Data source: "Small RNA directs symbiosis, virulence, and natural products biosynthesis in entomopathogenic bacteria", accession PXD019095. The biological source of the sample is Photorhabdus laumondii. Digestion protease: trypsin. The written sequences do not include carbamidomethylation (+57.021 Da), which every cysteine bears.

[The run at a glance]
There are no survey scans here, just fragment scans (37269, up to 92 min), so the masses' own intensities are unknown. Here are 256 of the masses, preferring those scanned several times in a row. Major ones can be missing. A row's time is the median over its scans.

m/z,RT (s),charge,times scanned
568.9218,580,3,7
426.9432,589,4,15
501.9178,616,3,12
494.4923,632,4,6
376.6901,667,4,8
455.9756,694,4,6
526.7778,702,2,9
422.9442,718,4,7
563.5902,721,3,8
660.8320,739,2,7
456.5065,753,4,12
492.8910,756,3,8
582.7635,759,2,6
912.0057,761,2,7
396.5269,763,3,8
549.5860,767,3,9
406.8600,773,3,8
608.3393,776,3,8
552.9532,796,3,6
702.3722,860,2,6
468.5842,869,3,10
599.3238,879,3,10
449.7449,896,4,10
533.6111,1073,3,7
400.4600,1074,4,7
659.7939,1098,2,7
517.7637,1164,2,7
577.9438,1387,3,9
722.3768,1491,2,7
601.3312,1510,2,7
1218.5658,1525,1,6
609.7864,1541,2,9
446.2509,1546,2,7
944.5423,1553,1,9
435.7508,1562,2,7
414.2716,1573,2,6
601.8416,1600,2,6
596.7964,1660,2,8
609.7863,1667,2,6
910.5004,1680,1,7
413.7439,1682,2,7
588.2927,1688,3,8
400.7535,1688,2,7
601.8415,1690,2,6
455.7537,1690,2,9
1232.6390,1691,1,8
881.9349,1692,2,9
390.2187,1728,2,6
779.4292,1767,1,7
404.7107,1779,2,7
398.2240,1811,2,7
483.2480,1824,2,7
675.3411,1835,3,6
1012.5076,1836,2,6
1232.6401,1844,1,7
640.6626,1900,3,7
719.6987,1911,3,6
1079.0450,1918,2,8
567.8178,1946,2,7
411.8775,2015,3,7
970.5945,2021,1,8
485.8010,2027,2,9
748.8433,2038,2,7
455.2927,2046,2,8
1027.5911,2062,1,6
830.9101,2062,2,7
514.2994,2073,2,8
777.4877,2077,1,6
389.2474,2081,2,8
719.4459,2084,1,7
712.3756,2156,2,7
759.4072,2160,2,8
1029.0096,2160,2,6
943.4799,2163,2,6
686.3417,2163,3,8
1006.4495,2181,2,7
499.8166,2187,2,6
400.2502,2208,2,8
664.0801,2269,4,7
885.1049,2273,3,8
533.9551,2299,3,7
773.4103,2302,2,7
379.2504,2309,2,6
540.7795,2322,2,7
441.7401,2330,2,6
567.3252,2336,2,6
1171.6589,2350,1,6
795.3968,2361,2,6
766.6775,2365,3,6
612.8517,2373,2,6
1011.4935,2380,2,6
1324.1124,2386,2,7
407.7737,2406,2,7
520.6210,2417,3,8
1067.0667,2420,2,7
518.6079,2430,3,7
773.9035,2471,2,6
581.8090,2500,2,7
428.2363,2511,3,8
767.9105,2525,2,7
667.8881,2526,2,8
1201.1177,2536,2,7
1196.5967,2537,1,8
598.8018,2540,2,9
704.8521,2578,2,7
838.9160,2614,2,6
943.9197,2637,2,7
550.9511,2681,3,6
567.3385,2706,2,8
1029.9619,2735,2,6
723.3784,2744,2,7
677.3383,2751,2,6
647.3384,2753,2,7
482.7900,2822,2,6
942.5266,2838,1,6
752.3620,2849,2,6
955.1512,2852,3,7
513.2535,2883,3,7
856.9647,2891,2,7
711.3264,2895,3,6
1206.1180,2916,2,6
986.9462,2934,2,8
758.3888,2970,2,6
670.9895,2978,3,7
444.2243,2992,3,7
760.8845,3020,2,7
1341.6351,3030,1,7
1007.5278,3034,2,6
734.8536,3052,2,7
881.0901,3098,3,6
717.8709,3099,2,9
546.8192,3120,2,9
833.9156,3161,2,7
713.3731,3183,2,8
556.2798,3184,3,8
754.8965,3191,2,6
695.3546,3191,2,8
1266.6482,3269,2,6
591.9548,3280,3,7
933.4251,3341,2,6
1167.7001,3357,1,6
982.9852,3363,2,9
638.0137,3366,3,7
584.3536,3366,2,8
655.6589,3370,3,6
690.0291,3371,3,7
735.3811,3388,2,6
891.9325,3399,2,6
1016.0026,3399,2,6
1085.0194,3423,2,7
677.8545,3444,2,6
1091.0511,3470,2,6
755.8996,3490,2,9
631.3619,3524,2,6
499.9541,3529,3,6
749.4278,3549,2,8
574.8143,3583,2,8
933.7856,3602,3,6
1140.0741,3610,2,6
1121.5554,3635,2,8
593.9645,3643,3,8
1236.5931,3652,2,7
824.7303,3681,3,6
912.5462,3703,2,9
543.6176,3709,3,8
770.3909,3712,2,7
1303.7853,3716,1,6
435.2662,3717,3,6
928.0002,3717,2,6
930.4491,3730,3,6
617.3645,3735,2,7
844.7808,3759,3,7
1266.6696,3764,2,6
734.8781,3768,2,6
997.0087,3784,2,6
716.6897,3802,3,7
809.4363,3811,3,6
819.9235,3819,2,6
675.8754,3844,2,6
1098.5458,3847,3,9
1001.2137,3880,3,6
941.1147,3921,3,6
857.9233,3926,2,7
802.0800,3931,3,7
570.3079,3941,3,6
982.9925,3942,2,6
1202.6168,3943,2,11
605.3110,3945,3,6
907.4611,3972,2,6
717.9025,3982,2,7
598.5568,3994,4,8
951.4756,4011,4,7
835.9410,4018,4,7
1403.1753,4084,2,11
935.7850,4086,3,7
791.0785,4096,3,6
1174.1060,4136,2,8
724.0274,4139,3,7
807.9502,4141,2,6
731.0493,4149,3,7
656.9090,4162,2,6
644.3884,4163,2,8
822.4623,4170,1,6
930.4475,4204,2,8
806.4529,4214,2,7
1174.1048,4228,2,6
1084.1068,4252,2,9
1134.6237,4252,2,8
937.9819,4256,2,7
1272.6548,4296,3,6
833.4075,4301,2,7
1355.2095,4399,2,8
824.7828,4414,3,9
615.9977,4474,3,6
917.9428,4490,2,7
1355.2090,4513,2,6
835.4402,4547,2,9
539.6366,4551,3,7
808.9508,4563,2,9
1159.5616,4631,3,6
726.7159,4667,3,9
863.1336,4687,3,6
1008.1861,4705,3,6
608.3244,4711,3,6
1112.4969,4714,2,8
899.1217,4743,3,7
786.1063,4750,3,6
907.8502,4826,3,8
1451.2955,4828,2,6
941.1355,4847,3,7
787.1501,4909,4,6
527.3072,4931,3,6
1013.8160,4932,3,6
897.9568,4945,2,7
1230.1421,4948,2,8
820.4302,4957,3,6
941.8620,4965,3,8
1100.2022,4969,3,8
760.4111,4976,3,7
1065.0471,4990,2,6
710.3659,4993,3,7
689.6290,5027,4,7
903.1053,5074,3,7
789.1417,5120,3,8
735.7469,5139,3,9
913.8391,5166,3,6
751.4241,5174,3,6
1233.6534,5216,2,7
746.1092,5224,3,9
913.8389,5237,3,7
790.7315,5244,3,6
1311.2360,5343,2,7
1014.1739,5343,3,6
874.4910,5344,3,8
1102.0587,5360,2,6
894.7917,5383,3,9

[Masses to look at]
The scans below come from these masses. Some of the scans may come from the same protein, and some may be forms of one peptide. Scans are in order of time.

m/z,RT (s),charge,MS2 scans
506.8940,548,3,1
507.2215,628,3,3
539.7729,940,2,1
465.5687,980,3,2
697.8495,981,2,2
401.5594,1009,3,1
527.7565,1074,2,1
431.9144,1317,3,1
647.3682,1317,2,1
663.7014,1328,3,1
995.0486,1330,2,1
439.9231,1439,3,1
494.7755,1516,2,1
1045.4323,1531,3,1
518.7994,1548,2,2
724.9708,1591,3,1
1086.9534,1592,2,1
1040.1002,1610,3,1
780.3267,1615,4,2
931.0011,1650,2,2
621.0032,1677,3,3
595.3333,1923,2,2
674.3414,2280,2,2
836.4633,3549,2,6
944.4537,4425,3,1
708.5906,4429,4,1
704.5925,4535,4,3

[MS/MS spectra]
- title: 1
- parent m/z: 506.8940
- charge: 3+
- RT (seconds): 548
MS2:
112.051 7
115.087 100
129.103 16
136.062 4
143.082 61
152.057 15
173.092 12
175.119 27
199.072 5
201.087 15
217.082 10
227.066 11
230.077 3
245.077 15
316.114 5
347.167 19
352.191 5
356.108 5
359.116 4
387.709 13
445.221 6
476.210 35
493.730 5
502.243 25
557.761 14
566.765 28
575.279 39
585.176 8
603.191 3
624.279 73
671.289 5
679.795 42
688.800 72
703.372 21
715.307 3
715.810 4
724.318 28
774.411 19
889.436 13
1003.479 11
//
Ion assignments: 115.09 -> a2 | 624.28 -> y11++ | 688.80 -> y12++ | 143.08 -> b2 | 679.80 -> y12-H2O++ | 575.28 -> y5 | 476.21 -> y4 | 724.32 -> y13++ | 566.77 -> y10++ | 175.12 -> y1 | 502.24 -> y9++ | 703.37 -> y6 | 347.17 -> y3 | 774.41 -> y7 | 201.09 -> AE internal | 245.08 -> ED internal | 557.76 -> y10-H2O++ | 387.71 -> y7++ | 889.44 -> y8 | 173.09 -> AE-CO internal | 1003.48 -> y9 | 227.07 -> ED-H2O internal | 217.08 -> ED-CO internal | 445.22 -> y8++ | 352.19 -> y6++ | 493.73 -> y9-NH3++ | 316.11 -> AED internal | 715.81 -> y13-NH3++ | 359.12 -> DEN internal | 230.08 -> ND internal | 715.31 -> y13-H2O++
Putative IDs:
1) AAEDENDAKVEGDR - confident, 99%
From: Translation initiation factor IF-2 (infB, Q7MYY7)

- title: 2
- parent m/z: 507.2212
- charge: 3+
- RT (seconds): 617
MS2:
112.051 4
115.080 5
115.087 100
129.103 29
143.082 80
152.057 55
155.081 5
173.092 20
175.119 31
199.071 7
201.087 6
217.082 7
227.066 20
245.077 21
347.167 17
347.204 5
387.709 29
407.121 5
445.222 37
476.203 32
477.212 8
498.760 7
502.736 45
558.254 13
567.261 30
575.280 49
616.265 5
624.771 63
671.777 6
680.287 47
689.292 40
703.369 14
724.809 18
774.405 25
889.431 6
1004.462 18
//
Against scan 1, this peptide measures about 0.98 Da heavier. The peaks in common include that scan's y1, y3, y5, y6, y7, y7++, y8 and y8++. Shifted by that mass, divided by the ion's charge: scan 1's y9 to 1004.46, y9++ to 502.74, y10++ to 567.26, y11++ to 624.77, y12++ to 689.29.
Ion assignments: 115.09 -> a2 | 143.08 -> b2 | 624.77 -> y11++ | 575.28 -> y5 | 680.29 -> y12-H2O++ | 502.74 -> y9++ | 689.29 -> y12++ | 445.22 -> y8++ | 175.12 -> y1 | 567.26 -> y10++ | 387.71 -> y7++ | 774.41 -> y7 | 245.08 -> ED internal | 227.07 -> ED-H2O internal | 173.09 -> AE-CO internal | 1004.46 -> y9 | 724.81 -> y13++ | 347.17 -> y3 | 703.37 -> y6 | 558.25 -> y5-NH3 | 217.08 -> ED-CO internal | 889.43 -> y8 | 201.09 -> AE internal
Putative IDs:
1) AAEDEN[Deamidated]DAKVEGDR - confident, 99%
From: Translation initiation factor IF-2 (infB, Q7MYY7)

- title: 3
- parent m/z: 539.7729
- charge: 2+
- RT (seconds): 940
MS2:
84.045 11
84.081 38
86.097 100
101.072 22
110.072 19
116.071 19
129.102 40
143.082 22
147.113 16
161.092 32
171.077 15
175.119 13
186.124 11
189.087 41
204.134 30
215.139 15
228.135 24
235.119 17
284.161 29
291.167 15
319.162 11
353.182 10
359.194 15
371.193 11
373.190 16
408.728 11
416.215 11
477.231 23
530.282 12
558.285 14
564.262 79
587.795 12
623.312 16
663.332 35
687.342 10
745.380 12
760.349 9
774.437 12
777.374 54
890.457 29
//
Ion assignments: 86.10 -> imm. L/I | 564.26 -> y6 | 777.37 -> y8 | 189.09 -> b2 | 129.10 -> y1-H2O | 84.08 -> imm. K-NH3 | 663.33 -> y7 | 161.09 -> a2 | 204.13 -> y2 | 284.16 -> b3-H2O | 890.46 -> y9 | 228.14 -> LN internal | 477.23 -> y5 | 147.11 -> y1 | 171.08 -> b2-H2O | 215.14 -> TL internal | 319.16 -> y3 | 186.12 -> y2-H2O | 416.22 -> b4 | 760.35 -> y8-NH3
Putative IDs:
1) STLNVSGTDGK - confident, 99%
From: Translation initiation factor IF-2 (infB, Q7MYY7)

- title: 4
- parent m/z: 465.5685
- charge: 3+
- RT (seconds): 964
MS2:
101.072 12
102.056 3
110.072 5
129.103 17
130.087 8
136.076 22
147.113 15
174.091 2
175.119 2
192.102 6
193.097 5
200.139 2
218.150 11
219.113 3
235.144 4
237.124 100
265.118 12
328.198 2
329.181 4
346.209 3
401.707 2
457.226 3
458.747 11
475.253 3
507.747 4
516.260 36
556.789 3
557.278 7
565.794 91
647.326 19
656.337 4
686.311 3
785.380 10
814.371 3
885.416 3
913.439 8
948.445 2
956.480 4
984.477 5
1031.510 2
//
Ion assignments: 237.12 -> a2 | 565.79 -> y10++ | 516.26 -> y9++ | 136.08 -> imm. Y | 647.33 -> y11++ | 129.10 -> y1-H2O | 147.11 -> y1 | 265.12 -> b2 | 101.07 -> imm. Q | 458.75 -> y8++ | 218.15 -> y2 | 130.09 -> y1-NH3 | 507.75 -> y9-NH3++ | 329.18 -> y3-NH3 | 475.25 -> y4 | 346.21 -> y3 | 102.06 -> imm. E | 556.79 -> y10-H2O++ | 328.20 -> y3-H2O | 200.14 -> y2-H2O | 1031.51 -> y9
Putative IDs:
1) TYVN[Deamidated]RDAVEQAK - probable, 90%
From: Translation initiation factor IF-2 (infB, Q7MYY7)

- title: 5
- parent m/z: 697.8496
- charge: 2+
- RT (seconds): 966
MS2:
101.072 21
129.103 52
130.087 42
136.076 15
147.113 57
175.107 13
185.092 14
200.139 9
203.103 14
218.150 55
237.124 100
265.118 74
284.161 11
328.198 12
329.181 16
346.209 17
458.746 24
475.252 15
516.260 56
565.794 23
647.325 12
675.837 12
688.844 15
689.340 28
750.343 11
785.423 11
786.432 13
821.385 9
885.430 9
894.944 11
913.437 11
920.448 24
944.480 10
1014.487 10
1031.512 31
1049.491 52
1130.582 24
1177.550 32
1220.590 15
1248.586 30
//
Same neutral mass as scan 4, at another charge and at about the same time. Recurring here: that scan's y2, y3, y4, y8++, y9, y9++, y10++ and y11++.
Ion assignments: 237.12 -> a2 | 265.12 -> b2 | 147.11 -> y1 | 516.26 -> y9++ | 218.15 -> y2 | 129.10 -> y1-H2O | 1049.49 -> b9 | 130.09 -> y1-NH3 | 1177.55 -> b10 | 1031.51 -> y9 | 1248.59 -> b11 | 689.34 -> prec-NH3++ | 920.45 -> b8 | 458.75 -> y8++ | 1130.58 -> y10 | 565.79 -> y10++ | 101.07 -> imm. Q | 346.21 -> y3 | 329.18 -> y3-NH3 | 1220.59 -> a11 | 136.08 -> imm. Y | 475.25 -> y4 | 688.84 -> prec-H2O++ | 647.33 -> y11++ | 328.20 -> y3-H2O | 750.34 -> b6 | 1014.49 -> y9-NH3 | 821.39 -> b7 | 200.14 -> y2-H2O
Putative IDs:
1) TYVN[Deamidated]RDAVEQAK - probable, 95%
From: Translation initiation factor IF-2 (infB, Q7MYY7)

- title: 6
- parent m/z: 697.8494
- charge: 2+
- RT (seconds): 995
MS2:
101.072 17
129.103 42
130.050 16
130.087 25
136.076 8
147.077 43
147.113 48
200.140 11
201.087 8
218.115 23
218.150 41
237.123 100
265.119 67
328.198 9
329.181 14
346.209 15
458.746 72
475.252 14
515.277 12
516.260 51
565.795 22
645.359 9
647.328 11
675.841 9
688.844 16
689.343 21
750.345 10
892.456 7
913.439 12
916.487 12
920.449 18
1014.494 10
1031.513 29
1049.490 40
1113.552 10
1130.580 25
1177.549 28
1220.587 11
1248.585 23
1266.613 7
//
Same precursor as scan 5 and at about the same time. Recurring here: that scan's y3, y4, y8++, y9, y9++, y10, y10++ and y11++.
Ion assignments: 237.12 -> a2 | 458.75 -> y8++ | 265.12 -> b2 | 516.26 -> y9++ | 147.11 -> y1 | 129.10 -> y1-H2O | 218.15 -> y2 | 1049.49 -> b9 | 1031.51 -> y9 | 1177.55 -> b10 | 130.09 -> y1-NH3 | 1130.58 -> y10 | 1248.59 -> b11 | 565.80 -> y10++ | 689.34 -> prec-NH3++ | 920.45 -> b8 | 101.07 -> imm. Q | 688.84 -> prec-H2O++ | 346.21 -> y3 | 329.18 -> y3-NH3 | 475.25 -> y4 | 916.49 -> y8 | 1220.59 -> a11 | 200.14 -> y2-H2O | 647.33 -> y11++ | 750.35 -> b6 | 1113.55 -> y10-NH3 | 1014.49 -> y9-NH3 | 328.20 -> y3-H2O | 645.36 -> y6 | 136.08 -> imm. Y | 892.46 -> a8
Putative IDs:
1) TYVN[Deamidated]RDAVEQAK - confident, 99%
From: Translation initiation factor IF-2 (infB, Q7MYY7)

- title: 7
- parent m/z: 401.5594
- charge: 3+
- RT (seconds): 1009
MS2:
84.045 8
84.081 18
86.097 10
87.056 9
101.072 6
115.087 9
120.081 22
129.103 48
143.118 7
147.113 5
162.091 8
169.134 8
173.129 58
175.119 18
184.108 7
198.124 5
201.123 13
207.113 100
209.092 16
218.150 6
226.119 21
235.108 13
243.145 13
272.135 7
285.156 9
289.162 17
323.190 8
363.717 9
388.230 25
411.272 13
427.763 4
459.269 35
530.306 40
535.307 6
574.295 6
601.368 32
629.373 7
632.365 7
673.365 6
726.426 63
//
Ion assignments: 207.11 -> a2 | 726.43 -> y7 | 530.31 -> y5 | 459.27 -> y4 | 388.23 -> y3 | 120.08 -> imm. F | 175.12 -> y1 | 84.08 -> imm. K-NH3 | 289.16 -> y2 | 235.11 -> b2 | 243.15 -> NK internal | 87.06 -> imm. N | 363.72 -> y7++ | 285.16 -> AVN internal | 629.37 -> y6 | 272.14 -> y2-NH3 | 574.30 -> b5 | 673.37 -> b6 | 427.76 -> y8++
Putative IDs:
1) SFNKPVAAVNR - confident, 99%
From: Translation initiation factor IF-2 (infB, Q7MYY7)

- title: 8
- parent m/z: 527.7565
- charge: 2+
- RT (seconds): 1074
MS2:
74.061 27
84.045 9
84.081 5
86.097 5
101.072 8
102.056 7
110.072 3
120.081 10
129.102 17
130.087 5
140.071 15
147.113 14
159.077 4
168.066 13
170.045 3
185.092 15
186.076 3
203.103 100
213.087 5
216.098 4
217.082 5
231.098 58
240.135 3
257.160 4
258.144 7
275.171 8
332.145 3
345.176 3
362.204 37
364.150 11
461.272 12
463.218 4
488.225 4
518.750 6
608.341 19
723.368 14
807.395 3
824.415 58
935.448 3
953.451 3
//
Ion assignments: 203.10 -> a2 | 824.42 -> y7 | 231.10 -> b2 | 362.20 -> y3 | 74.06 -> a1 | 608.34 -> y5 | 129.10 -> y1-H2O | 723.37 -> y6 | 147.11 -> y1 | 461.27 -> y4 | 364.15 -> TDF internal | 120.08 -> imm. F | 84.05 -> imm. E-H2O | 101.07 -> imm. Q | 275.17 -> y2 | 258.14 -> y2-NH3 | 102.06 -> imm. E | 518.75 -> prec-H2O++ | 130.09 -> y1-NH3 | 213.09 -> b2-H2O | 217.08 -> TD internal | 84.08 -> imm. K-NH3 | 257.16 -> y2-H2O | 216.10 -> SQ internal | 463.22 -> TDFV internal | 953.45 -> y8 | 345.18 -> y3-NH3 | 332.15 -> b3 | 807.40 -> y7-NH3 | 935.45 -> y8-H2O
Putative IDs:
1) TETDFVSQK - confident, 99%
From: Translation initiation factor IF-2 (infB, Q7MYY7)

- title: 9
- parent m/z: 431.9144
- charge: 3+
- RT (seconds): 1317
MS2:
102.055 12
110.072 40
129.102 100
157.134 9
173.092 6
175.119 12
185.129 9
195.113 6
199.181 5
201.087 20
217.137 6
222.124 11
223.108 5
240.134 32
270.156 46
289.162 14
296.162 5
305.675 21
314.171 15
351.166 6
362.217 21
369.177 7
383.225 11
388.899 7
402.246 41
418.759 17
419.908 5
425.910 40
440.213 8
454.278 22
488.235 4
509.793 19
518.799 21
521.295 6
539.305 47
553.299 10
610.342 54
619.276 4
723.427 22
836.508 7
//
Ion assignments: 610.34 -> y5 | 539.31 -> y4 | 270.16 -> y4++ | 402.25 -> y3 | 425.91 -> prec-H2O+++ | 110.07 -> imm. H | 240.13 -> b2-H2O | 723.43 -> y6 | 454.28 -> y8++ | 305.68 -> y5++ | 362.22 -> y6++ | 518.80 -> y9++ | 201.09 -> EA internal | 509.79 -> y9-H2O++ | 418.76 -> y7++ | 314.17 -> EAL internal | 289.16 -> y2 | 175.12 -> y1 | 102.06 -> a1 | 553.30 -> b5-H2O | 185.13 -> AL internal | 157.13 -> AL-CO internal | 440.21 -> b4-H2O | 369.18 -> b3-H2O | 836.51 -> y7 | 388.90 -> y10+++ | 173.09 -> EA-CO internal | 521.30 -> y4-H2O | 296.16 -> EAL-H2O internal
Putative IDs:
1) EKEALLAHLNR - confident, 99%
From: Translation initiation factor IF-2 (infB, Q7MYY7)

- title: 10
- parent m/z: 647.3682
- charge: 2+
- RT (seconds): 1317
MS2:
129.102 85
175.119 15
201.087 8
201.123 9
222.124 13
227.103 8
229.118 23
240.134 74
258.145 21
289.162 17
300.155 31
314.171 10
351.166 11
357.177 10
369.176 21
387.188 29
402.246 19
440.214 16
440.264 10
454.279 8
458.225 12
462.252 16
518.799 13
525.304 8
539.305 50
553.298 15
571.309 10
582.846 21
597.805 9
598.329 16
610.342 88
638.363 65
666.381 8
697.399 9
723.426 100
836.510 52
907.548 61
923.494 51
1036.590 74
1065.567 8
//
Same neutral mass as scan 9, at another charge and at about the same time. Recurring here: that scan's y2, y3, y4, y5, y6, y7, y8++ and y9++.
Ion assignments: 723.43 -> y6 | 610.34 -> y5 | 1036.59 -> y9 | 240.13 -> b2-H2O | 638.36 -> prec-H2O++ | 907.55 -> y8 | 836.51 -> y7 | 539.31 -> y4 | 387.19 -> b3 | 258.15 -> b2 | 582.85 -> y10++ | 369.18 -> b3-H2O | 402.25 -> y3 | 289.16 -> y2 | 440.21 -> b4-H2O | 553.30 -> b5-H2O | 175.12 -> y1 | 518.80 -> y9++ | 458.23 -> b4 | 571.31 -> b5 | 314.17 -> EAL internal | 454.28 -> y8++ | 666.38 -> b6-H2O | 201.09 -> EA internal
Putative IDs:
1) EKEALLAHLNR - confident, 99%
From: Translation initiation factor IF-2 (infB, Q7MYY7)
Probable second peptide in the scan: VEAAPEVSAPPAR/2 at m/z 647.34, with 229.12 -> b2 | 300.16 -> b3 | 440.26 -> y4 | 598.33 -> y6 | 697.40 -> y7 | 923.49 -> y9 | 1065.57 -> y11

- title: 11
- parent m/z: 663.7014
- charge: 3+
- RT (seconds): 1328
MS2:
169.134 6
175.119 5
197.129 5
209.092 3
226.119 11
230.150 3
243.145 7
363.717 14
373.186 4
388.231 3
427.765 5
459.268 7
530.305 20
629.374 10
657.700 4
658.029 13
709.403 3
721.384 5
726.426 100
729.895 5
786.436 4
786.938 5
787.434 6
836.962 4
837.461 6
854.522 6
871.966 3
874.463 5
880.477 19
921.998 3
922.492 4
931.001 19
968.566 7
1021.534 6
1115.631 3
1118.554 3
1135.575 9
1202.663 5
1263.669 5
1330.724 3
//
Relative to scan 7, this peptide measures about 786.43 Da heavier. The peaks in common include that scan's y1, y3, y4, y5, y6, y7, y7++ and y8++. Shifted by that mass: that scan's b2 to 1021.53 (b9 here).
Ion assignments: 726.43 -> y7 | 530.31 -> y5 | 880.48 -> y16++ | 931.00 -> y17++ | 363.72 -> y7++ | 658.03 -> prec-NH3+++ | 629.37 -> y6 | 1135.58 -> b10 | 968.57 -> y9 | 243.15 -> NK internal | 459.27 -> y4 | 854.52 -> y8 | 787.43 -> b7 | 1021.53 -> b9 | 169.13 -> PV-CO internal | 837.46 -> y15++ isotope | 1263.67 -> b11 | 1202.66 -> y11 | 874.46 -> b8 | 197.13 -> PV internal | 175.12 -> y1 | 786.94 -> y14++ isotope | 729.90 -> y13++ | 427.77 -> y8++ | 786.44 -> y14++ | 922.49 -> y17-NH3++ | 657.70 -> prec-H2O+++ | 836.96 -> y15++ | 230.15 -> b2 | 871.97 -> y16-NH3++ | 1330.72 -> y12 | 1118.55 -> b10-NH3 | 1115.63 -> y10 | 388.23 -> y3 | 709.40 -> y7-NH3 | 922.00 -> y17-H2O++
Putative IDs:
1) KTSTLQQSFNKPVAAVNR - confident, 99%
From: Translation initiation factor IF-2 (infB, Q7MYY7)

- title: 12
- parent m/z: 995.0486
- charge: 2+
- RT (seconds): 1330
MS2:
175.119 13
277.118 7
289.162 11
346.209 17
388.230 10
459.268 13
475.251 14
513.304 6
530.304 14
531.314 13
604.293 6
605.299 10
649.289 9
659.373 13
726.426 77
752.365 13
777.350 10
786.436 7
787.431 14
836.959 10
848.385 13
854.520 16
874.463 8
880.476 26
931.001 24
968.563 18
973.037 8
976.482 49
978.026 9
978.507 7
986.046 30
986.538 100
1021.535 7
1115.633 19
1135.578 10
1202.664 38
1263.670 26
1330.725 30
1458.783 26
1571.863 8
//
Same neutral mass as scan 11, in a different charge state and at about the same time. The peaks in common include that scan's y9, y10, y11, y12, y14++, y15++, y16++ and y17++.
Ion assignments: 986.54 -> prec-NH3++ | 726.43 -> y7 | 1202.66 -> y11 | 1330.73 -> y12 | 986.05 -> prec-H2O++ | 1263.67 -> b11 | 1458.78 -> y13 | 880.48 -> y16++ | 931.00 -> y17++ | 1115.63 -> y10 | 968.56 -> y9 | 854.52 -> y8 | 787.43 -> b7 | 530.30 -> y5 | 531.31 -> b5 | 659.37 -> b6 | 175.12 -> y1 | 459.27 -> y4 | 289.16 -> y2 | 388.23 -> y3 | 836.96 -> y15++ | 1135.58 -> b10 | 874.46 -> b8 | 1571.86 -> y14 | 786.44 -> y14++ | 1021.54 -> b9 | 513.30 -> b5-H2O
Putative IDs:
1) KTSTLQQSFNKPVAAVNR - confident, 99%
From: Translation initiation factor IF-2 (infB, Q7MYY7)

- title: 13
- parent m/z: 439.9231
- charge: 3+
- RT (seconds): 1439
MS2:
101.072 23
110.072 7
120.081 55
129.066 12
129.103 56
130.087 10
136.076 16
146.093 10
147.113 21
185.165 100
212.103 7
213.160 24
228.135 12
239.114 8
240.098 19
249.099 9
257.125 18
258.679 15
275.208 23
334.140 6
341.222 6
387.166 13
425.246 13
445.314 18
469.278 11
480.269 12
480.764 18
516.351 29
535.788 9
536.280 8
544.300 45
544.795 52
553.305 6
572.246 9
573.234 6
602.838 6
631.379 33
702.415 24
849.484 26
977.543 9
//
Ion assignments: 185.17 -> a2 | 129.10 -> y1-H2O | 120.08 -> imm. F | 544.80 -> y10-NH3++ | 544.30 -> y10-H2O++ | 631.38 -> y6 | 516.35 -> y5 | 849.48 -> y8 | 213.16 -> b2 | 702.42 -> y7 | 275.21 -> y2 | 101.07 -> imm. Q | 147.11 -> y1 | 480.76 -> y9-NH3++ | 257.13 -> QQ internal | 445.31 -> y4 | 258.68 -> y5++ | 425.25 -> y8++ | 228.14 -> VQ internal | 129.07 -> AG internal | 480.27 -> y9-H2O++ | 469.28 -> b4 | 130.09 -> y1-NH3 | 977.54 -> y9 | 602.84 -> y11++ | 341.22 -> b3 | 334.14 -> FAD internal | 553.31 -> y10++
Putative IDs:
1) LVQQFADAGIKK - confident, 99%
From: Translation initiation factor IF-2 (infB, Q7MYY7)

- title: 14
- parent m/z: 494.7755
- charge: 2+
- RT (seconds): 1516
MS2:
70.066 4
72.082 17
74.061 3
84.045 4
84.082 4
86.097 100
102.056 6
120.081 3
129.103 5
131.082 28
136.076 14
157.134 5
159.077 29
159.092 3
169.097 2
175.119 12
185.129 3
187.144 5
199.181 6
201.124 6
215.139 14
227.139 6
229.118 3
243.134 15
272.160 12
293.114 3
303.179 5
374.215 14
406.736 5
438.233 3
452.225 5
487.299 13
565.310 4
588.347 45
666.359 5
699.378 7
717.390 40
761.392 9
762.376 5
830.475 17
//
Ion assignments: 72.08 -> imm. V | 175.12 -> y1 | 761.39 -> y6 | 102.06 -> imm. E | 84.05 -> imm. E-H2O | 84.08 -> imm. K-NH3
Putative IDs:
1) KVEEEAKR - probable, 85%
From: Translation initiation factor IF-2 (infB, Q7MYY7)

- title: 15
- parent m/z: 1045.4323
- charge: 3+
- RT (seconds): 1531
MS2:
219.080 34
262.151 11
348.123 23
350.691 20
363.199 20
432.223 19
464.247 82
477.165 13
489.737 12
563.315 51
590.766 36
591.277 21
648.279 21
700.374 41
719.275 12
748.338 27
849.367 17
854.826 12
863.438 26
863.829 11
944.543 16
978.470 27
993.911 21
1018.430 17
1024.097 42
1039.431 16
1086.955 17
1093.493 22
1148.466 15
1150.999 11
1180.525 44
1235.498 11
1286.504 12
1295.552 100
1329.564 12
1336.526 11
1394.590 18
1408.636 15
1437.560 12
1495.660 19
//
Ion assignments: 1295.55 -> y11 | 464.25 -> y4 | 563.32 -> y5 | 1180.53 -> y10 | 1024.10 -> prec-CH4SO+++ | 700.37 -> y6 | 590.77 -> y10++ | 219.08 -> b2 | 748.34 -> y13++ | 978.47 -> y8 | 863.44 -> y7 | 348.12 -> b3 | 1093.49 -> y9 | 648.28 -> y11++ | 993.91 -> y18++ | 591.28 -> y10++ isotope | 350.69 -> y6++ | 363.20 -> y3 | 432.22 -> y7++ | 1495.66 -> y13 | 1086.96 -> y19++ | 849.37 -> y15++ | 1039.43 -> prec-H2O+++ | 1148.47 -> b9 | 1408.64 -> y12 | 477.17 -> b4 | 489.74 -> y8++ | 854.83 -> b15-H2O++ | 1329.56 -> y23++ | 1437.56 -> b12 | 1235.50 -> b10 | 1151.00 -> y20++ | 262.15 -> y2 | 863.83 -> b15++
Putative IDs:
1) M[Oxidation]AEENQDKWSSDSDSIDSDDYHVTTSR - confident, 99%
From: Translation initiation factor IF-2 (infB, Q7MYY7)

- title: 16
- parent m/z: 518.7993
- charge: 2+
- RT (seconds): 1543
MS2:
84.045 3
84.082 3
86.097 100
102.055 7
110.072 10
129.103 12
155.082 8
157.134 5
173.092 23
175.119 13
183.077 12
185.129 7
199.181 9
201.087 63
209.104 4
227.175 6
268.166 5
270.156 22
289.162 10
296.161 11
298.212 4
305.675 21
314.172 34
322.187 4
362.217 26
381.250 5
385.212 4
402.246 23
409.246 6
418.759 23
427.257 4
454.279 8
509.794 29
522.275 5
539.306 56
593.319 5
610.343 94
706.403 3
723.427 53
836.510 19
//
Against scan 9, the neutral mass is about 257.14 Da lighter. The peaks in common include that scan's y4++, y5, y5++, y6, y6++, y7, y7++ and y8++.
Ion assignments: 86.10 -> imm. L/I | 610.34 -> y5 | 201.09 -> b2 | 539.31 -> y4 | 723.43 -> y6 | 314.17 -> b3 | 509.79 -> prec-H2O++ | 362.22 -> y6++ | 173.09 -> a2 | 418.76 -> y7++ | 402.25 -> y3 | 270.16 -> y4++ | 305.68 -> y5++ | 836.51 -> y7 | 175.12 -> y1 | 183.08 -> b2-H2O | 296.16 -> b3-H2O | 110.07 -> imm. H | 289.16 -> y2 | 199.18 -> LL-CO internal | 454.28 -> y8++ | 185.13 -> AL internal | 102.06 -> a1 | 227.18 -> LL internal | 409.25 -> b4-H2O | 157.13 -> AL-CO internal | 593.32 -> y5-NH3 | 522.28 -> y4-NH3 | 427.26 -> b4 | 209.10 -> AH internal | 322.19 -> LAH internal | 298.21 -> ALL internal | 84.05 -> imm. E-H2O | 706.40 -> y6-NH3
Putative IDs:
1) EALLAHLNR - confident, 99%
From: Translation initiation factor IF-2 (infB, Q7MYY7)

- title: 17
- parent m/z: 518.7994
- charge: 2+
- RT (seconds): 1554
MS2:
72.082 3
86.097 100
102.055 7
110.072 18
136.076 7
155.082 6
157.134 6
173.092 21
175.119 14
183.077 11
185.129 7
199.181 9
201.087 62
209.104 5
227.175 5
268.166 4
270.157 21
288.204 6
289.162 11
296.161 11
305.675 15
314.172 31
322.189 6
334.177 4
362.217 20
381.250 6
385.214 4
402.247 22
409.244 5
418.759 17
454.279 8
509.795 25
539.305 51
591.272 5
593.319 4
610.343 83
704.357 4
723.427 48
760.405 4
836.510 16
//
Same precursor as scan 16 and at about the same time. Shared peaks include that scan's y4++, y5, y5++, y6, y6++, y7, y7++ and y8++.
Ion assignments: 86.10 -> imm. L/I | 610.34 -> y5 | 201.09 -> b2 | 539.31 -> y4 | 723.43 -> y6 | 314.17 -> b3 | 509.80 -> prec-H2O++ | 402.25 -> y3 | 173.09 -> a2 | 270.16 -> y4++ | 362.22 -> y6++ | 110.07 -> imm. H | 418.76 -> y7++ | 836.51 -> y7 | 305.68 -> y5++ | 175.12 -> y1 | 183.08 -> b2-H2O | 289.16 -> y2 | 296.16 -> b3-H2O | 199.18 -> LL-CO internal | 454.28 -> y8++ | 185.13 -> AL internal | 102.06 -> a1 | 157.13 -> AL-CO internal | 322.19 -> LAH internal | 227.18 -> LL internal | 209.10 -> AH internal | 409.24 -> b4-H2O | 593.32 -> y5-NH3
Putative IDs:
1) EALLAHLNR - confident, 99%
From: Translation initiation factor IF-2 (infB, Q7MYY7)

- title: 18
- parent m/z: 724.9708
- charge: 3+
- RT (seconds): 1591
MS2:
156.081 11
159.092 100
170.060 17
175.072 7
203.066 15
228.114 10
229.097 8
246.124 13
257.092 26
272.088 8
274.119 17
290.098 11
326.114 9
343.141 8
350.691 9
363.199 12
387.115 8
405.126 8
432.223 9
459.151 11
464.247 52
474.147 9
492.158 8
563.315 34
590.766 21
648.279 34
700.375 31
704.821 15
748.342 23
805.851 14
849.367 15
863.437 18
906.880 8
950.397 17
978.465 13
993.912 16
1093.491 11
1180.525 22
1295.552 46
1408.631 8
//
Against scan 15, this peptide measures about 961.38 Da lighter. Recurring here: that scan's y10, y10++, y11, y11++, y12, y13++, y15++ and y18++. Shifted by that mass: scan 15's b10 to 274.12 (b2 here).
Ion assignments: 159.09 -> imm. W | 464.25 -> y4 | 1295.55 -> y11 | 648.28 -> y11++ | 563.32 -> y5 | 700.38 -> y6 | 748.34 -> y13++ | 1180.53 -> y10 | 590.77 -> y10++ | 863.44 -> y7 | 274.12 -> b2 | 950.40 -> y17++ | 993.91 -> y18++ | 849.37 -> y15++ | 203.07 -> SD internal | 704.82 -> y12++ | 805.85 -> y14++ | 246.12 -> a2 | 978.47 -> y8 | 363.20 -> y3 | 290.10 -> SSD internal | 1093.49 -> y9 | 350.69 -> y6++ | 432.22 -> y7++ | 405.13 -> SDSD internal | 1408.63 -> y12 | 272.09 -> SSD-H2O internal | 906.88 -> y16++ | 343.14 -> b3-H2O | 175.07 -> SS internal
Putative IDs:
1) WSSDSDSIDSDDYHVTTSR - confident, 99%
From: Translation initiation factor IF-2 (infB, Q7MYY7)

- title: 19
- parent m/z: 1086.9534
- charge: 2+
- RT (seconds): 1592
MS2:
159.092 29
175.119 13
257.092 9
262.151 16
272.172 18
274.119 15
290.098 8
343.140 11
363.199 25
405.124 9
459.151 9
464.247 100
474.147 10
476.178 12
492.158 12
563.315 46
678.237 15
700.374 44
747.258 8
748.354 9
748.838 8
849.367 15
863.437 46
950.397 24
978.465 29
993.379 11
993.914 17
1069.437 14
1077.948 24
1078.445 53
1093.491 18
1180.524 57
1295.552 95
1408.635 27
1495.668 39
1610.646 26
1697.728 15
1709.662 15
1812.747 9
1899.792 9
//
Same neutral mass as scan 18, in a different charge state and at about the same time. Recurring here: scan 18's y8, y9, y10, y11, y12, y15++, y17++ and y18++.
Ion assignments: 464.25 -> y4 | 1295.55 -> y11 | 1180.52 -> y10 | 1078.45 -> prec-NH3++ | 863.44 -> y7 | 563.32 -> y5 | 700.37 -> y6 | 1495.67 -> y13 | 978.47 -> y8 | 159.09 -> imm. W | 1408.64 -> y12 | 363.20 -> y3 | 950.40 -> y17++ | 1077.95 -> prec-H2O++ | 1093.49 -> y9 | 993.91 -> y18++ | 262.15 -> y2 | 274.12 -> b2 | 849.37 -> y15++ | 1709.66 -> b15 | 1697.73 -> y15 | 678.24 -> b6 | 175.12 -> y1 | 476.18 -> b4 | 993.38 -> b9 | 343.14 -> b3-H2O | 1899.79 -> y17 | 405.12 -> SDSD internal | 1812.75 -> y16 | 747.26 -> b7-H2O | 290.10 -> SSD internal
Putative IDs:
1) WSSDSDSIDSDDYHVTTSR - confident, 99%
From: Translation initiation factor IF-2 (infB, Q7MYY7)

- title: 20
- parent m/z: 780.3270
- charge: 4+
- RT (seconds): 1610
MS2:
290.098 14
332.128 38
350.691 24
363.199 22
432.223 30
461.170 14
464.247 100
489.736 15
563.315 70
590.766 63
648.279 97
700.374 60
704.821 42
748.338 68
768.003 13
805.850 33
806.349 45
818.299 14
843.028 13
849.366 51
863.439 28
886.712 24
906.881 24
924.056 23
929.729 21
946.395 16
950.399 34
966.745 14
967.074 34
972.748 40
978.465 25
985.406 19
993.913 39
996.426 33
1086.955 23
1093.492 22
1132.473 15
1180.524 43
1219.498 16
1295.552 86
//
Relative to scan 15, this peptide measures about 16.00 Da lighter. The peaks in common include scan 15's y10, y10++, y11, y11++, y13++, y15++, y18++ and y19++. Shifted by that mass: that scan's b3 to 332.13, b4 to 461.17, b9 to 1132.47, b10 to 1219.50.
Ion assignments: 464.25 -> y4 | 648.28 -> y11++ | 1295.55 -> y11 | 563.32 -> y5 | 748.34 -> y13++ | 590.77 -> y10++ | 700.37 -> y6 | 849.37 -> y15++ | 806.35 -> y14++ isotope | 1180.52 -> y10 | 704.82 -> y12++ | 972.75 -> y25+++ | 993.91 -> y18++ | 332.13 -> b3 | 950.40 -> y17++ | 805.85 -> y14++ | 996.43 -> y26+++ | 432.22 -> y7++ | 863.44 -> y7 | 978.47 -> y8 | 886.71 -> y23+++ | 350.69 -> y6++ | 906.88 -> y16++ | 1086.96 -> y19++ | 363.20 -> y3 | 1093.49 -> y9 | 929.73 -> y24+++ | 985.41 -> y18-NH3++ | 1219.50 -> b10 | 946.40 -> b8 | 1132.47 -> b9 | 489.74 -> y8++ | 290.10 -> SSD internal | 818.30 -> b7 | 461.17 -> b4
Putative IDs:
1) MAEENQDKWSSDSDSIDSDDYHVTTSR - confident, 99%
From: Translation initiation factor IF-2 (infB, Q7MYY7)

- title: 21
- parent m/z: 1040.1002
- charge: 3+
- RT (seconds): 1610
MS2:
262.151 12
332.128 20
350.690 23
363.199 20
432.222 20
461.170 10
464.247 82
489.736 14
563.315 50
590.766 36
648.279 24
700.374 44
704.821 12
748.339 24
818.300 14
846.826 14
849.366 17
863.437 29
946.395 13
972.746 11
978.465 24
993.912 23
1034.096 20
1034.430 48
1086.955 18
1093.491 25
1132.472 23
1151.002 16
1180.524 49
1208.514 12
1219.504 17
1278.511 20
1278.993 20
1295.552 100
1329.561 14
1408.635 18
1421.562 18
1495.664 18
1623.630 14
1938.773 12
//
Same neutral mass as scan 20, in a different charge state and at about the same time. The peaks in common include that scan's y11, y11++, y12++, y13++, y15++, y18++, y19++ and y25+++.
Ion assignments: 1295.55 -> y11 | 464.25 -> y4 | 563.32 -> y5 | 1180.52 -> y10 | 1034.43 -> prec-NH3+++ | 700.37 -> y6 | 590.77 -> y10++ | 863.44 -> y7 | 1093.49 -> y9 | 748.34 -> y13++ | 648.28 -> y11++ | 978.47 -> y8 | 350.69 -> y6++ | 1132.47 -> b9 | 993.91 -> y18++ | 432.22 -> y7++ | 1034.10 -> prec-H2O+++ | 332.13 -> b3 | 363.20 -> y3 | 1086.96 -> y19++ | 1495.66 -> y13 | 1421.56 -> b12 | 1408.64 -> y12 | 1219.50 -> b10 | 849.37 -> y15++ | 1151.00 -> y20++ | 818.30 -> b7 | 1623.63 -> b14 | 489.74 -> y8++ | 846.83 -> b15-H2O++ | 1329.56 -> y23++ | 946.40 -> b8 | 1208.51 -> y21++ | 262.15 -> y2 | 1938.77 -> b17 | 704.82 -> y12++ | 972.75 -> y25+++ | 461.17 -> b4
Putative IDs:
1) MAEENQDKWSSDSDSIDSDDYHVTTSR - confident, 99%
From: Translation initiation factor IF-2 (infB, Q7MYY7)

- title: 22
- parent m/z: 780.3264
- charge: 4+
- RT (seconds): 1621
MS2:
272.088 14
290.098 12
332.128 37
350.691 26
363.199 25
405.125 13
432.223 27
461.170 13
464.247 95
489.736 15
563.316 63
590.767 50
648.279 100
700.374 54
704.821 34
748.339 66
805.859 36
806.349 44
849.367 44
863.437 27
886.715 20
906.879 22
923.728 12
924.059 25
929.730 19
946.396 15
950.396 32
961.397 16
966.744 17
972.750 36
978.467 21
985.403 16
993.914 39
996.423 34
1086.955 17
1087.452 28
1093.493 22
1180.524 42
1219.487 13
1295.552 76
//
The same neutral mass as scan 21, at another charge and at about the same time. The peaks in common include that scan's y10++, y11, y11++, y12++, y13++, y15++, y18++ and y19++.
Ion assignments: 648.28 -> y11++ | 464.25 -> y4 | 1295.55 -> y11 | 748.34 -> y13++ | 563.32 -> y5 | 700.37 -> y6 | 590.77 -> y10++ | 849.37 -> y15++ | 1180.52 -> y10 | 993.91 -> y18++ | 332.13 -> b3 | 704.82 -> y12++ | 996.42 -> y26+++ | 950.40 -> y17++ | 1087.45 -> y19++ isotope | 432.22 -> y7++ | 863.44 -> y7 | 350.69 -> y6++ | 363.20 -> y3 | 1093.49 -> y9 | 906.88 -> y16++ | 978.47 -> y8 | 886.72 -> y23+++ | 929.73 -> y24+++ | 1086.96 -> y19++ | 985.40 -> y18-NH3++ | 489.74 -> y8++ | 946.40 -> b8 | 272.09 -> SSD-H2O internal | 461.17 -> b4 | 405.13 -> SDSD internal | 290.10 -> SSD internal
Putative IDs:
1) MAEENQDKWSSDSDSIDSDDYHVTTSR - confident, 99%
From: Translation initiation factor IF-2 (infB, Q7MYY7)

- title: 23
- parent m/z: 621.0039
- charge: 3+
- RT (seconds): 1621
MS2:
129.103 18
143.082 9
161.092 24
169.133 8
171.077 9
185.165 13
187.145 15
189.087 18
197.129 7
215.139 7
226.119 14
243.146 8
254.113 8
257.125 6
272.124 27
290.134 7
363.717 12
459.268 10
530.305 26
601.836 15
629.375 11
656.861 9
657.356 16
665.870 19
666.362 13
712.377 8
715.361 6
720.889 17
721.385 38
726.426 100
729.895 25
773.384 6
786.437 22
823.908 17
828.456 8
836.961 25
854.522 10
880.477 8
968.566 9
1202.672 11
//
Against scan 11, this peptide measures about 128.09 Da lighter. Shared peaks include scan 11's y7++, y8, y9, y11, y13++, y14++, y15++ and y16++.
Ion assignments: 726.43 -> y7 | 721.39 -> y13-NH3++ | 272.12 -> b3-H2O | 530.31 -> y5 | 836.96 -> y15++ | 729.90 -> y13++ | 161.09 -> a2 | 786.44 -> y14++ | 665.87 -> y12++ | 189.09 -> b2 | 720.89 -> y13-H2O++ | 187.15 -> TL-CO internal | 601.84 -> y11++ | 666.36 -> y12++ isotope | 363.72 -> y7++ | 1202.67 -> y11 | 629.38 -> y6 | 459.27 -> y4 | 854.52 -> y8 | 968.57 -> y9 | 656.86 -> y12-H2O++ | 171.08 -> b2-H2O | 143.08 -> AA internal | 243.15 -> NK internal | 169.13 -> PV-CO internal | 880.48 -> y16++ | 215.14 -> TL internal | 197.13 -> PV internal | 290.13 -> b3 | 257.13 -> QQ internal
Putative IDs:
1) TSTLQQSFNKPVAAVNR - confident, 99%
From: Translation initiation factor IF-2 (infB, Q7MYY7)

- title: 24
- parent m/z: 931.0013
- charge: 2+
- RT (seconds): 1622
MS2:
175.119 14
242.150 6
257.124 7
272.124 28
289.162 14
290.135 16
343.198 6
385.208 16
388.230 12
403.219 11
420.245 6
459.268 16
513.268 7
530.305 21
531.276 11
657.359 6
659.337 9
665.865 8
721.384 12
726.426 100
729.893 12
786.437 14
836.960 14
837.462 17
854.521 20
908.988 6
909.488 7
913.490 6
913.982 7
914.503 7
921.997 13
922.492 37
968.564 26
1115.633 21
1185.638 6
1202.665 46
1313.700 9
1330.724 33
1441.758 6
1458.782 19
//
Same neutral mass as scan 23, in a different charge state and at about the same time. Recurring here: that scan's y7, y8, y9, y11, y12++, y13++, y14++ and y15++.
Ion assignments: 726.43 -> y7 | 1202.67 -> y11 | 922.49 -> prec-NH3++ | 1330.72 -> y12 | 272.12 -> b3-H2O | 968.56 -> y9 | 1115.63 -> y10 | 530.31 -> y5 | 854.52 -> y8 | 1458.78 -> y13 | 837.46 -> y15++ isotope | 290.14 -> b3 | 385.21 -> b4-H2O | 459.27 -> y4 | 836.96 -> y15++ | 289.16 -> y2 | 786.44 -> y14++ | 175.12 -> y1 | 922.00 -> prec-H2O++ | 388.23 -> y3 | 729.89 -> y13++ | 721.38 -> y13-NH3++ | 403.22 -> b4 | 531.28 -> b5 | 659.34 -> b6 | 665.87 -> y12++ | 257.12 -> QQ internal | 513.27 -> b5-H2O | 242.15 -> LQ internal | 1441.76 -> y13-NH3 | 1185.64 -> y11-NH3 | 343.20 -> TLQ internal
Putative IDs:
1) TSTLQQSFNKPVAAVNR - confident, 99%
From: Translation initiation factor IF-2 (infB, Q7MYY7)

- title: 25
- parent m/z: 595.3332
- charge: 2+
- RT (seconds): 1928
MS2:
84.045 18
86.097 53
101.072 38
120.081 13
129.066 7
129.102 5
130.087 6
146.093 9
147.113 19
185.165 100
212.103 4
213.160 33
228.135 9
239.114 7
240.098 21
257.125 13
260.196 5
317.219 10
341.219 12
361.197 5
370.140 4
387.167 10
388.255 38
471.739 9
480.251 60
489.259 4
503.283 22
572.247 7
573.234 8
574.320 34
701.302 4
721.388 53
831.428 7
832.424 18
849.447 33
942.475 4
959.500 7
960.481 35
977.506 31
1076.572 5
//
Compared with scan 13, this peptide measures about 128.10 Da lighter. The peaks in common include that scan's b2, b3 and y1. Shifted by that mass: that scan's y4 to 317.22 (y3 here), y5 to 388.26 (y4 here), y6 to 503.28 (y5 here), y7 to 574.32 (y6 here), y8 to 721.39 (y7 here).
Ion assignments: 185.17 -> a2 | 480.25 -> y9-H2O++ | 721.39 -> y7 | 86.10 -> imm. L/I | 101.07 -> imm. Q | 388.26 -> y4 | 960.48 -> y9-NH3 | 574.32 -> y6 | 213.16 -> b2 | 849.45 -> y8 | 977.51 -> y9 | 503.28 -> y5 | 147.11 -> y1 | 832.42 -> y8-NH3 | 84.05 -> imm. Q-NH3 | 120.08 -> imm. F | 257.13 -> QQ internal | 341.22 -> b3 | 317.22 -> y3 | 228.14 -> VQ internal | 129.07 -> AG internal | 959.50 -> y9-H2O | 130.09 -> y1-NH3 | 361.20 -> y7++ | 260.20 -> y2 | 1076.57 -> y10 | 129.10 -> y1-H2O | 489.26 -> y9++
Putative IDs:
1) LVQQFADAGIK - confident, 99%
From: Translation initiation factor IF-2 (infB, Q7MYY7)

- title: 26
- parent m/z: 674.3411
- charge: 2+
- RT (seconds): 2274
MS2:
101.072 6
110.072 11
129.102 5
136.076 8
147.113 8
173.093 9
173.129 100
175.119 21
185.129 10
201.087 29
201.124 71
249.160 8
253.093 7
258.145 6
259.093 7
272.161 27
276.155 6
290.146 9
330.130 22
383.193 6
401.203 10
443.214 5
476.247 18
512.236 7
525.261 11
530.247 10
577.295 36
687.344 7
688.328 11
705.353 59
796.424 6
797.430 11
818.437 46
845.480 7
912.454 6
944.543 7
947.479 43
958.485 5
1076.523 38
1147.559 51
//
Ion assignments: 173.13 -> a2 | 201.12 -> b2 | 705.35 -> y6 | 1147.56 -> y10 | 818.44 -> y7 | 947.48 -> y8 | 1076.52 -> y9 | 577.30 -> y5 | 201.09 -> AE internal | 272.16 -> b3 | 330.13 -> AEE internal | 175.12 -> y1 | 476.25 -> y4 | 688.33 -> y6-NH3 | 530.25 -> b5 | 401.20 -> b4 | 185.13 -> LA internal | 173.09 -> AE-CO internal | 290.15 -> y2 | 259.09 -> EE internal | 687.34 -> y6-H2O | 512.24 -> b5-H2O | 101.07 -> imm. Q | 383.19 -> b4-H2O | 443.21 -> LAEE internal
Putative IDs:
1) SLAEEIQTSVDR - confident, 99%
From: Translation initiation factor IF-2 (infB, Q7MYY7)

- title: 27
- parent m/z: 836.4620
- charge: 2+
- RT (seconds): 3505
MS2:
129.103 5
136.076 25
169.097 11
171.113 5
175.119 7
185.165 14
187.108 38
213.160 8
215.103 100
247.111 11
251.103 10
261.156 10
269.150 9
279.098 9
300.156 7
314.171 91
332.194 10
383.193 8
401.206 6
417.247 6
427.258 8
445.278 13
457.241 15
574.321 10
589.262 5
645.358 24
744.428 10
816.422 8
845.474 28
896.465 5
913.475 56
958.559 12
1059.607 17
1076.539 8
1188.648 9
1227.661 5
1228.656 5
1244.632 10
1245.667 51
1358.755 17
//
Ion assignments: 215.10 -> b2 | 314.17 -> b3 | 1245.67 -> y12 | 187.11 -> a2 | 845.47 -> y8 | 645.36 -> y6 | 1059.61 -> y10 | 1358.76 -> y13 | 185.17 -> VI-CO internal | 445.28 -> y4 | 958.56 -> y9 | 332.19 -> y3 | 574.32 -> y5 | 744.43 -> y7 | 261.16 -> y2 | 1188.65 -> y11 | 427.26 -> b4 | 213.16 -> VI internal | 300.16 -> IGE internal | 401.21 -> IGET internal | 129.10 -> y1-H2O | 171.11 -> IG internal
Putative IDs:
1) DVVIGETITVAELANK - confident, 99%
From: Translation initiation factor IF-2 (infB, Q7MYY7)
Probable second peptide in the scan: DYINTIAVEDEPAYPGNLDLER/3 at m/z 836.40, with 175.12 -> y1 | 279.10 -> b2 | 417.25 -> y3 | 816.42 -> y7 | 913.48 -> y8 | 1076.54 -> y9 | 1244.63 -> y11

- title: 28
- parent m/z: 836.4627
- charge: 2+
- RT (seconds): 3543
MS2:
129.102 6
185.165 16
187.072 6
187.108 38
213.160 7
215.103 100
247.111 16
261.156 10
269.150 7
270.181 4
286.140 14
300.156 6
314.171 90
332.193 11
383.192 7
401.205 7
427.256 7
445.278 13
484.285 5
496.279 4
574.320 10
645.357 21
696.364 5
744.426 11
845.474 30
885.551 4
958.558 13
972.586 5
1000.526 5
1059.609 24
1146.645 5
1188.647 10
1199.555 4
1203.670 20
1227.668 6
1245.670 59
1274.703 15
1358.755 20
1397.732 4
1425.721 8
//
Same precursor as scan 27. Recurring here: scan 27's y6, y7, y8, y9, y10, y11, y12 and y13.
Ion assignments: 215.10 -> b2 | 314.17 -> b3 | 1245.67 -> y12 | 187.11 -> a2 | 845.47 -> y8 | 1059.61 -> y10 | 645.36 -> y6 | 1358.76 -> y13 | 185.17 -> VI-CO internal | 958.56 -> y9 | 445.28 -> y4 | 332.19 -> y3 | 744.43 -> y7 | 261.16 -> y2 | 574.32 -> y5 | 1188.65 -> y11 | 213.16 -> VI internal | 427.26 -> b4 | 401.21 -> IGET internal | 187.07 -> GE internal | 300.16 -> IGE internal | 129.10 -> y1-H2O | 696.36 -> b7-H2O | 270.18 -> VIG internal
Putative IDs:
1) DVVIGETITVAELANK - confident, 99%
From: Translation initiation factor IF-2 (infB, Q7MYY7)

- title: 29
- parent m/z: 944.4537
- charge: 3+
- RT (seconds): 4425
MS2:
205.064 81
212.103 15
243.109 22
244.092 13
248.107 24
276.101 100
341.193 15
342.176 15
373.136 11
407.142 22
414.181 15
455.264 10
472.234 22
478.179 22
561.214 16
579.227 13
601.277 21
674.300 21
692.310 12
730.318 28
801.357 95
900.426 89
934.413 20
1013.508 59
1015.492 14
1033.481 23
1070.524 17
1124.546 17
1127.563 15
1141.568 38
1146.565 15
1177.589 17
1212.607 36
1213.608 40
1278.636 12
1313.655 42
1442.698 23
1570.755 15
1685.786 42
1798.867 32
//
Ion assignments: 276.10 -> b3 | 801.36 -> y7 | 900.43 -> y8 | 205.06 -> b2 | 1013.51 -> y9 | 1685.79 -> y15 | 1313.66 -> y12 | 1213.61 -> y11 isotope | 1141.57 -> y10 | 1212.61 -> y11 | 1798.87 -> y16 | 730.32 -> y6 | 248.11 -> a3 | 1442.70 -> y13 | 1033.48 -> b10 | 407.14 -> b4 | 478.18 -> b5 | 243.11 -> NQ internal | 472.23 -> y4 | 674.30 -> b7-H2O | 601.28 -> y5 | 934.41 -> b9 | 1177.59 -> y21++ | 1070.52 -> y19++ | 1124.55 -> y10-NH3 | 561.21 -> b6-H2O | 414.18 -> b5-CH4SO | 342.18 -> NQV internal | 1146.57 -> b11 | 1570.76 -> y14 | 341.19 -> y3 | 212.10 -> b3-CH4SO | 579.23 -> b6 | 244.09 -> DQ internal | 1278.64 -> y23++ | 692.31 -> b7 | 373.14 -> DQE internal | 455.26 -> INQV internal
Putative IDs:
1) M[Oxidation]GAMATINQVIDQETAQLVAEEMGHK - confident, 99%
From: Translation initiation factor IF-2 (infB, Q7MYY7)

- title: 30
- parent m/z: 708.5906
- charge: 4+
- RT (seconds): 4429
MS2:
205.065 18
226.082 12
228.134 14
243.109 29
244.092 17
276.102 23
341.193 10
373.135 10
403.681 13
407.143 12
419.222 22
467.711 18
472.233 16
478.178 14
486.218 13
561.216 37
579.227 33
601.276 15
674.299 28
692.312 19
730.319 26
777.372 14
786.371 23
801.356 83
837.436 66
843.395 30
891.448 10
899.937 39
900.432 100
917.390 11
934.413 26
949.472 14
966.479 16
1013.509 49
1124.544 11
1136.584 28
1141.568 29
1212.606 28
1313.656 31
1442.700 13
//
The same neutral mass as scan 29, at another charge and at about the same time. Recurring here: scan 29's y6, y7, y8, y9, y10, y11, y12 and y13.
Ion assignments: 900.43 -> y8 | 801.36 -> y7 | 1013.51 -> y9 | 899.94 -> y16++ | 561.22 -> b6-H2O | 579.23 -> b6 | 1313.66 -> y12 | 843.40 -> y15++ | 243.11 -> NQ internal | 1141.57 -> y10 | 674.30 -> b7-H2O | 1212.61 -> y11 | 934.41 -> b9 | 730.32 -> y6 | 276.10 -> b3 | 692.31 -> b7 | 205.07 -> b2 | 244.09 -> DQ internal | 472.23 -> y4 | 601.28 -> y5 | 228.13 -> IN internal | 478.18 -> b5 | 777.37 -> y14-NH3++ | 949.47 -> y17++ | 486.22 -> IDQE internal | 1442.70 -> y13 | 407.14 -> b4 | 1124.54 -> y10-NH3 | 917.39 -> b9-NH3 | 373.14 -> DQE internal | 341.19 -> y3
Putative IDs:
1) M[Oxidation]GAMATINQVIDQETAQLVAEEMGHK - probable, 95%
From: Translation initiation factor IF-2 (infB, Q7MYY7)

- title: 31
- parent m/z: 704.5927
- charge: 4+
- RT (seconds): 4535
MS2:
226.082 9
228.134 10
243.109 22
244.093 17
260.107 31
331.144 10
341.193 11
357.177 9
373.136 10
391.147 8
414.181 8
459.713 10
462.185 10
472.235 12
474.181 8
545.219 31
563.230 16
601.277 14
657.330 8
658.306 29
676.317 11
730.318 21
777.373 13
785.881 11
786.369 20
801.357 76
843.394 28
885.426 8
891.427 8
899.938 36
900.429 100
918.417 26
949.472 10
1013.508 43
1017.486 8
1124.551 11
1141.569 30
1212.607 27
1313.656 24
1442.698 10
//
Relative to scan 30, this peptide measures about 15.99 Da lighter. Recurring here: that scan's y9, y10, y11, y12, y13, y15++, y16++ and y17++. Moved by the same mass: scan 30's b3 to 260.11, b4 to 391.15, b5 to 462.19, b6 to 563.23, b7 to 676.32.
Ion assignments: 900.43 -> y8 | 801.36 -> y7 | 1013.51 -> y9 | 899.94 -> y16++ | 260.11 -> b3 | 545.22 -> b6-H2O | 1141.57 -> y10 | 658.31 -> b7-H2O | 843.39 -> y15++ | 1212.61 -> y11 | 918.42 -> b9 | 1313.66 -> y12 | 243.11 -> NQ internal | 730.32 -> y6 | 786.37 -> y14++ isotope | 244.09 -> DQ internal | 563.23 -> b6 | 601.28 -> y5 | 777.37 -> y14-NH3++ | 472.24 -> y4 | 1124.55 -> y10-NH3 | 341.19 -> y3 | 676.32 -> b7 | 785.88 -> y14++ | 228.13 -> IN internal | 949.47 -> y17++ | 373.14 -> b4-H2O | 1442.70 -> y13 | 462.19 -> b5 | 331.14 -> GAMA internal | 357.18 -> IDQ internal | 474.18 -> DQET internal | 391.15 -> b4 | 1017.49 -> b10 | 891.43 -> y16-NH3++ | 657.33 -> y12++
Putative IDs:
1) MGAMATINQVIDQETAQLVAEEMGHK - confident, 99%
From: Translation initiation factor IF-2 (infB, Q7MYY7)

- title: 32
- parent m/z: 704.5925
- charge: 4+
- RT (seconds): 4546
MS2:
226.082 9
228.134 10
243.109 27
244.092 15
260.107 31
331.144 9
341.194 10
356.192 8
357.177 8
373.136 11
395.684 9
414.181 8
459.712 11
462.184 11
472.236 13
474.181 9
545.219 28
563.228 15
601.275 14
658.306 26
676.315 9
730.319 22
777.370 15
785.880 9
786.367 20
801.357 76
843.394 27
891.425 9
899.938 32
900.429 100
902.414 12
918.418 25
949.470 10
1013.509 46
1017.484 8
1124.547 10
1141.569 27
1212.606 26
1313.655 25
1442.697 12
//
Same precursor as scan 31 and at about the same time. Recurring here: scan 31's y10, y11, y12, y13, y14++, y15++, y16++ and y17++.
Ion assignments: 900.43 -> y8 | 801.36 -> y7 | 1013.51 -> y9 | 899.94 -> y16++ | 260.11 -> b3 | 545.22 -> b6-H2O | 1141.57 -> y10 | 843.39 -> y15++ | 243.11 -> NQ internal | 1212.61 -> y11 | 658.31 -> b7-H2O | 1313.66 -> y12 | 918.42 -> b9 | 730.32 -> y6 | 563.23 -> b6 | 244.09 -> DQ internal | 777.37 -> y14-NH3++ | 601.28 -> y5 | 472.24 -> y4 | 1442.70 -> y13 | 373.14 -> b4-H2O | 462.18 -> b5 | 341.19 -> y3 | 1124.55 -> y10-NH3 | 228.13 -> IN internal | 949.47 -> y17++ | 676.32 -> b7 | 331.14 -> GAMA internal | 474.18 -> DQET internal | 785.88 -> y14++ | 891.43 -> y16-NH3++ | 357.18 -> IDQ internal | 1017.48 -> b10 | 356.19 -> INQ internal
Putative IDs:
1) MGAMATINQVIDQETAQLVAEEMGHK - confident, 99%
From: Translation initiation factor IF-2 (infB, Q7MYY7)

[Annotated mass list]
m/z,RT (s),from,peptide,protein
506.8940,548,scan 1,AAEDENDAKVEGDR,infB
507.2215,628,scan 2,AAEDEN[Deamidated]DAKVEGDR,infB
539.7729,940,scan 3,STLNVSGTDGK,infB
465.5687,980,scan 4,TYVN[Deamidated]RDAVEQAK,infB
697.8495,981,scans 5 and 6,TYVN[Deamidated]RDAVEQAK,infB
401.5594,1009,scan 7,SFNKPVAAVNR,infB
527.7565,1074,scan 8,TETDFVSQK,infB
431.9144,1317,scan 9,EKEALLAHLNR,infB
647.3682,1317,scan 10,EKEALLAHLNR,infB
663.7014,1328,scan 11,KTSTLQQSFNKPVAAVNR,infB
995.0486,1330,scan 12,KTSTLQQSFNKPVAAVNR,infB
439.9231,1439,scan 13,LVQQFADAGIKK,infB
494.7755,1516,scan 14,KVEEEAKR,infB
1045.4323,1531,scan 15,M[Oxidation]AEENQDKWSSDSDSIDSDDYHVTTSR,infB
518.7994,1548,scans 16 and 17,EALLAHLNR,infB
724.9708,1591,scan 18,WSSDSDSIDSDDYHVTTSR,infB
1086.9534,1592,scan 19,WSSDSDSIDSDDYHVTTSR,infB
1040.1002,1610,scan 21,MAEENQDKWSSDSDSIDSDDYHVTTSR,infB
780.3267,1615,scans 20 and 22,MAEENQDKWSSDSDSIDSDDYHVTTSR,infB
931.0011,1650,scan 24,TSTLQQSFNKPVAAVNR,infB
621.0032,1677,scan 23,TSTLQQSFNKPVAAVNR,infB
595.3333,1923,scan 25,LVQQFADAGIK,infB
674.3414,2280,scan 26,SLAEEIQTSVDR,infB
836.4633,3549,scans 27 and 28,DVVIGETITVAELANK,infB
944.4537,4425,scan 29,M[Oxidation]GAMATINQVIDQETAQLVAEEMGHK,infB
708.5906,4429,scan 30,M[Oxidation]GAMATINQVIDQETAQLVAEEMGHK,infB
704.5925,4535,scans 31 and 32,MGAMATINQVIDQETAQLVAEEMGHK,infB

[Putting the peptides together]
- Scans 1, 2, 3, 4, 5, 6, 7, 8, 9, 10, 11, 12, 13, 14, 15, 16, 17, 18, 19, 20, 21, 22, 23, 24, 25, 26, 27, 28, 29, 30, 31 and 32: 17 peptides of Translation initiation factor IF-2 (infB, Q7MYY7). These scans cover residues 8-51, 71-81, 94-105, 211-218, 226-252, 256-269, 309-342 and 357-382 of its 909 residues.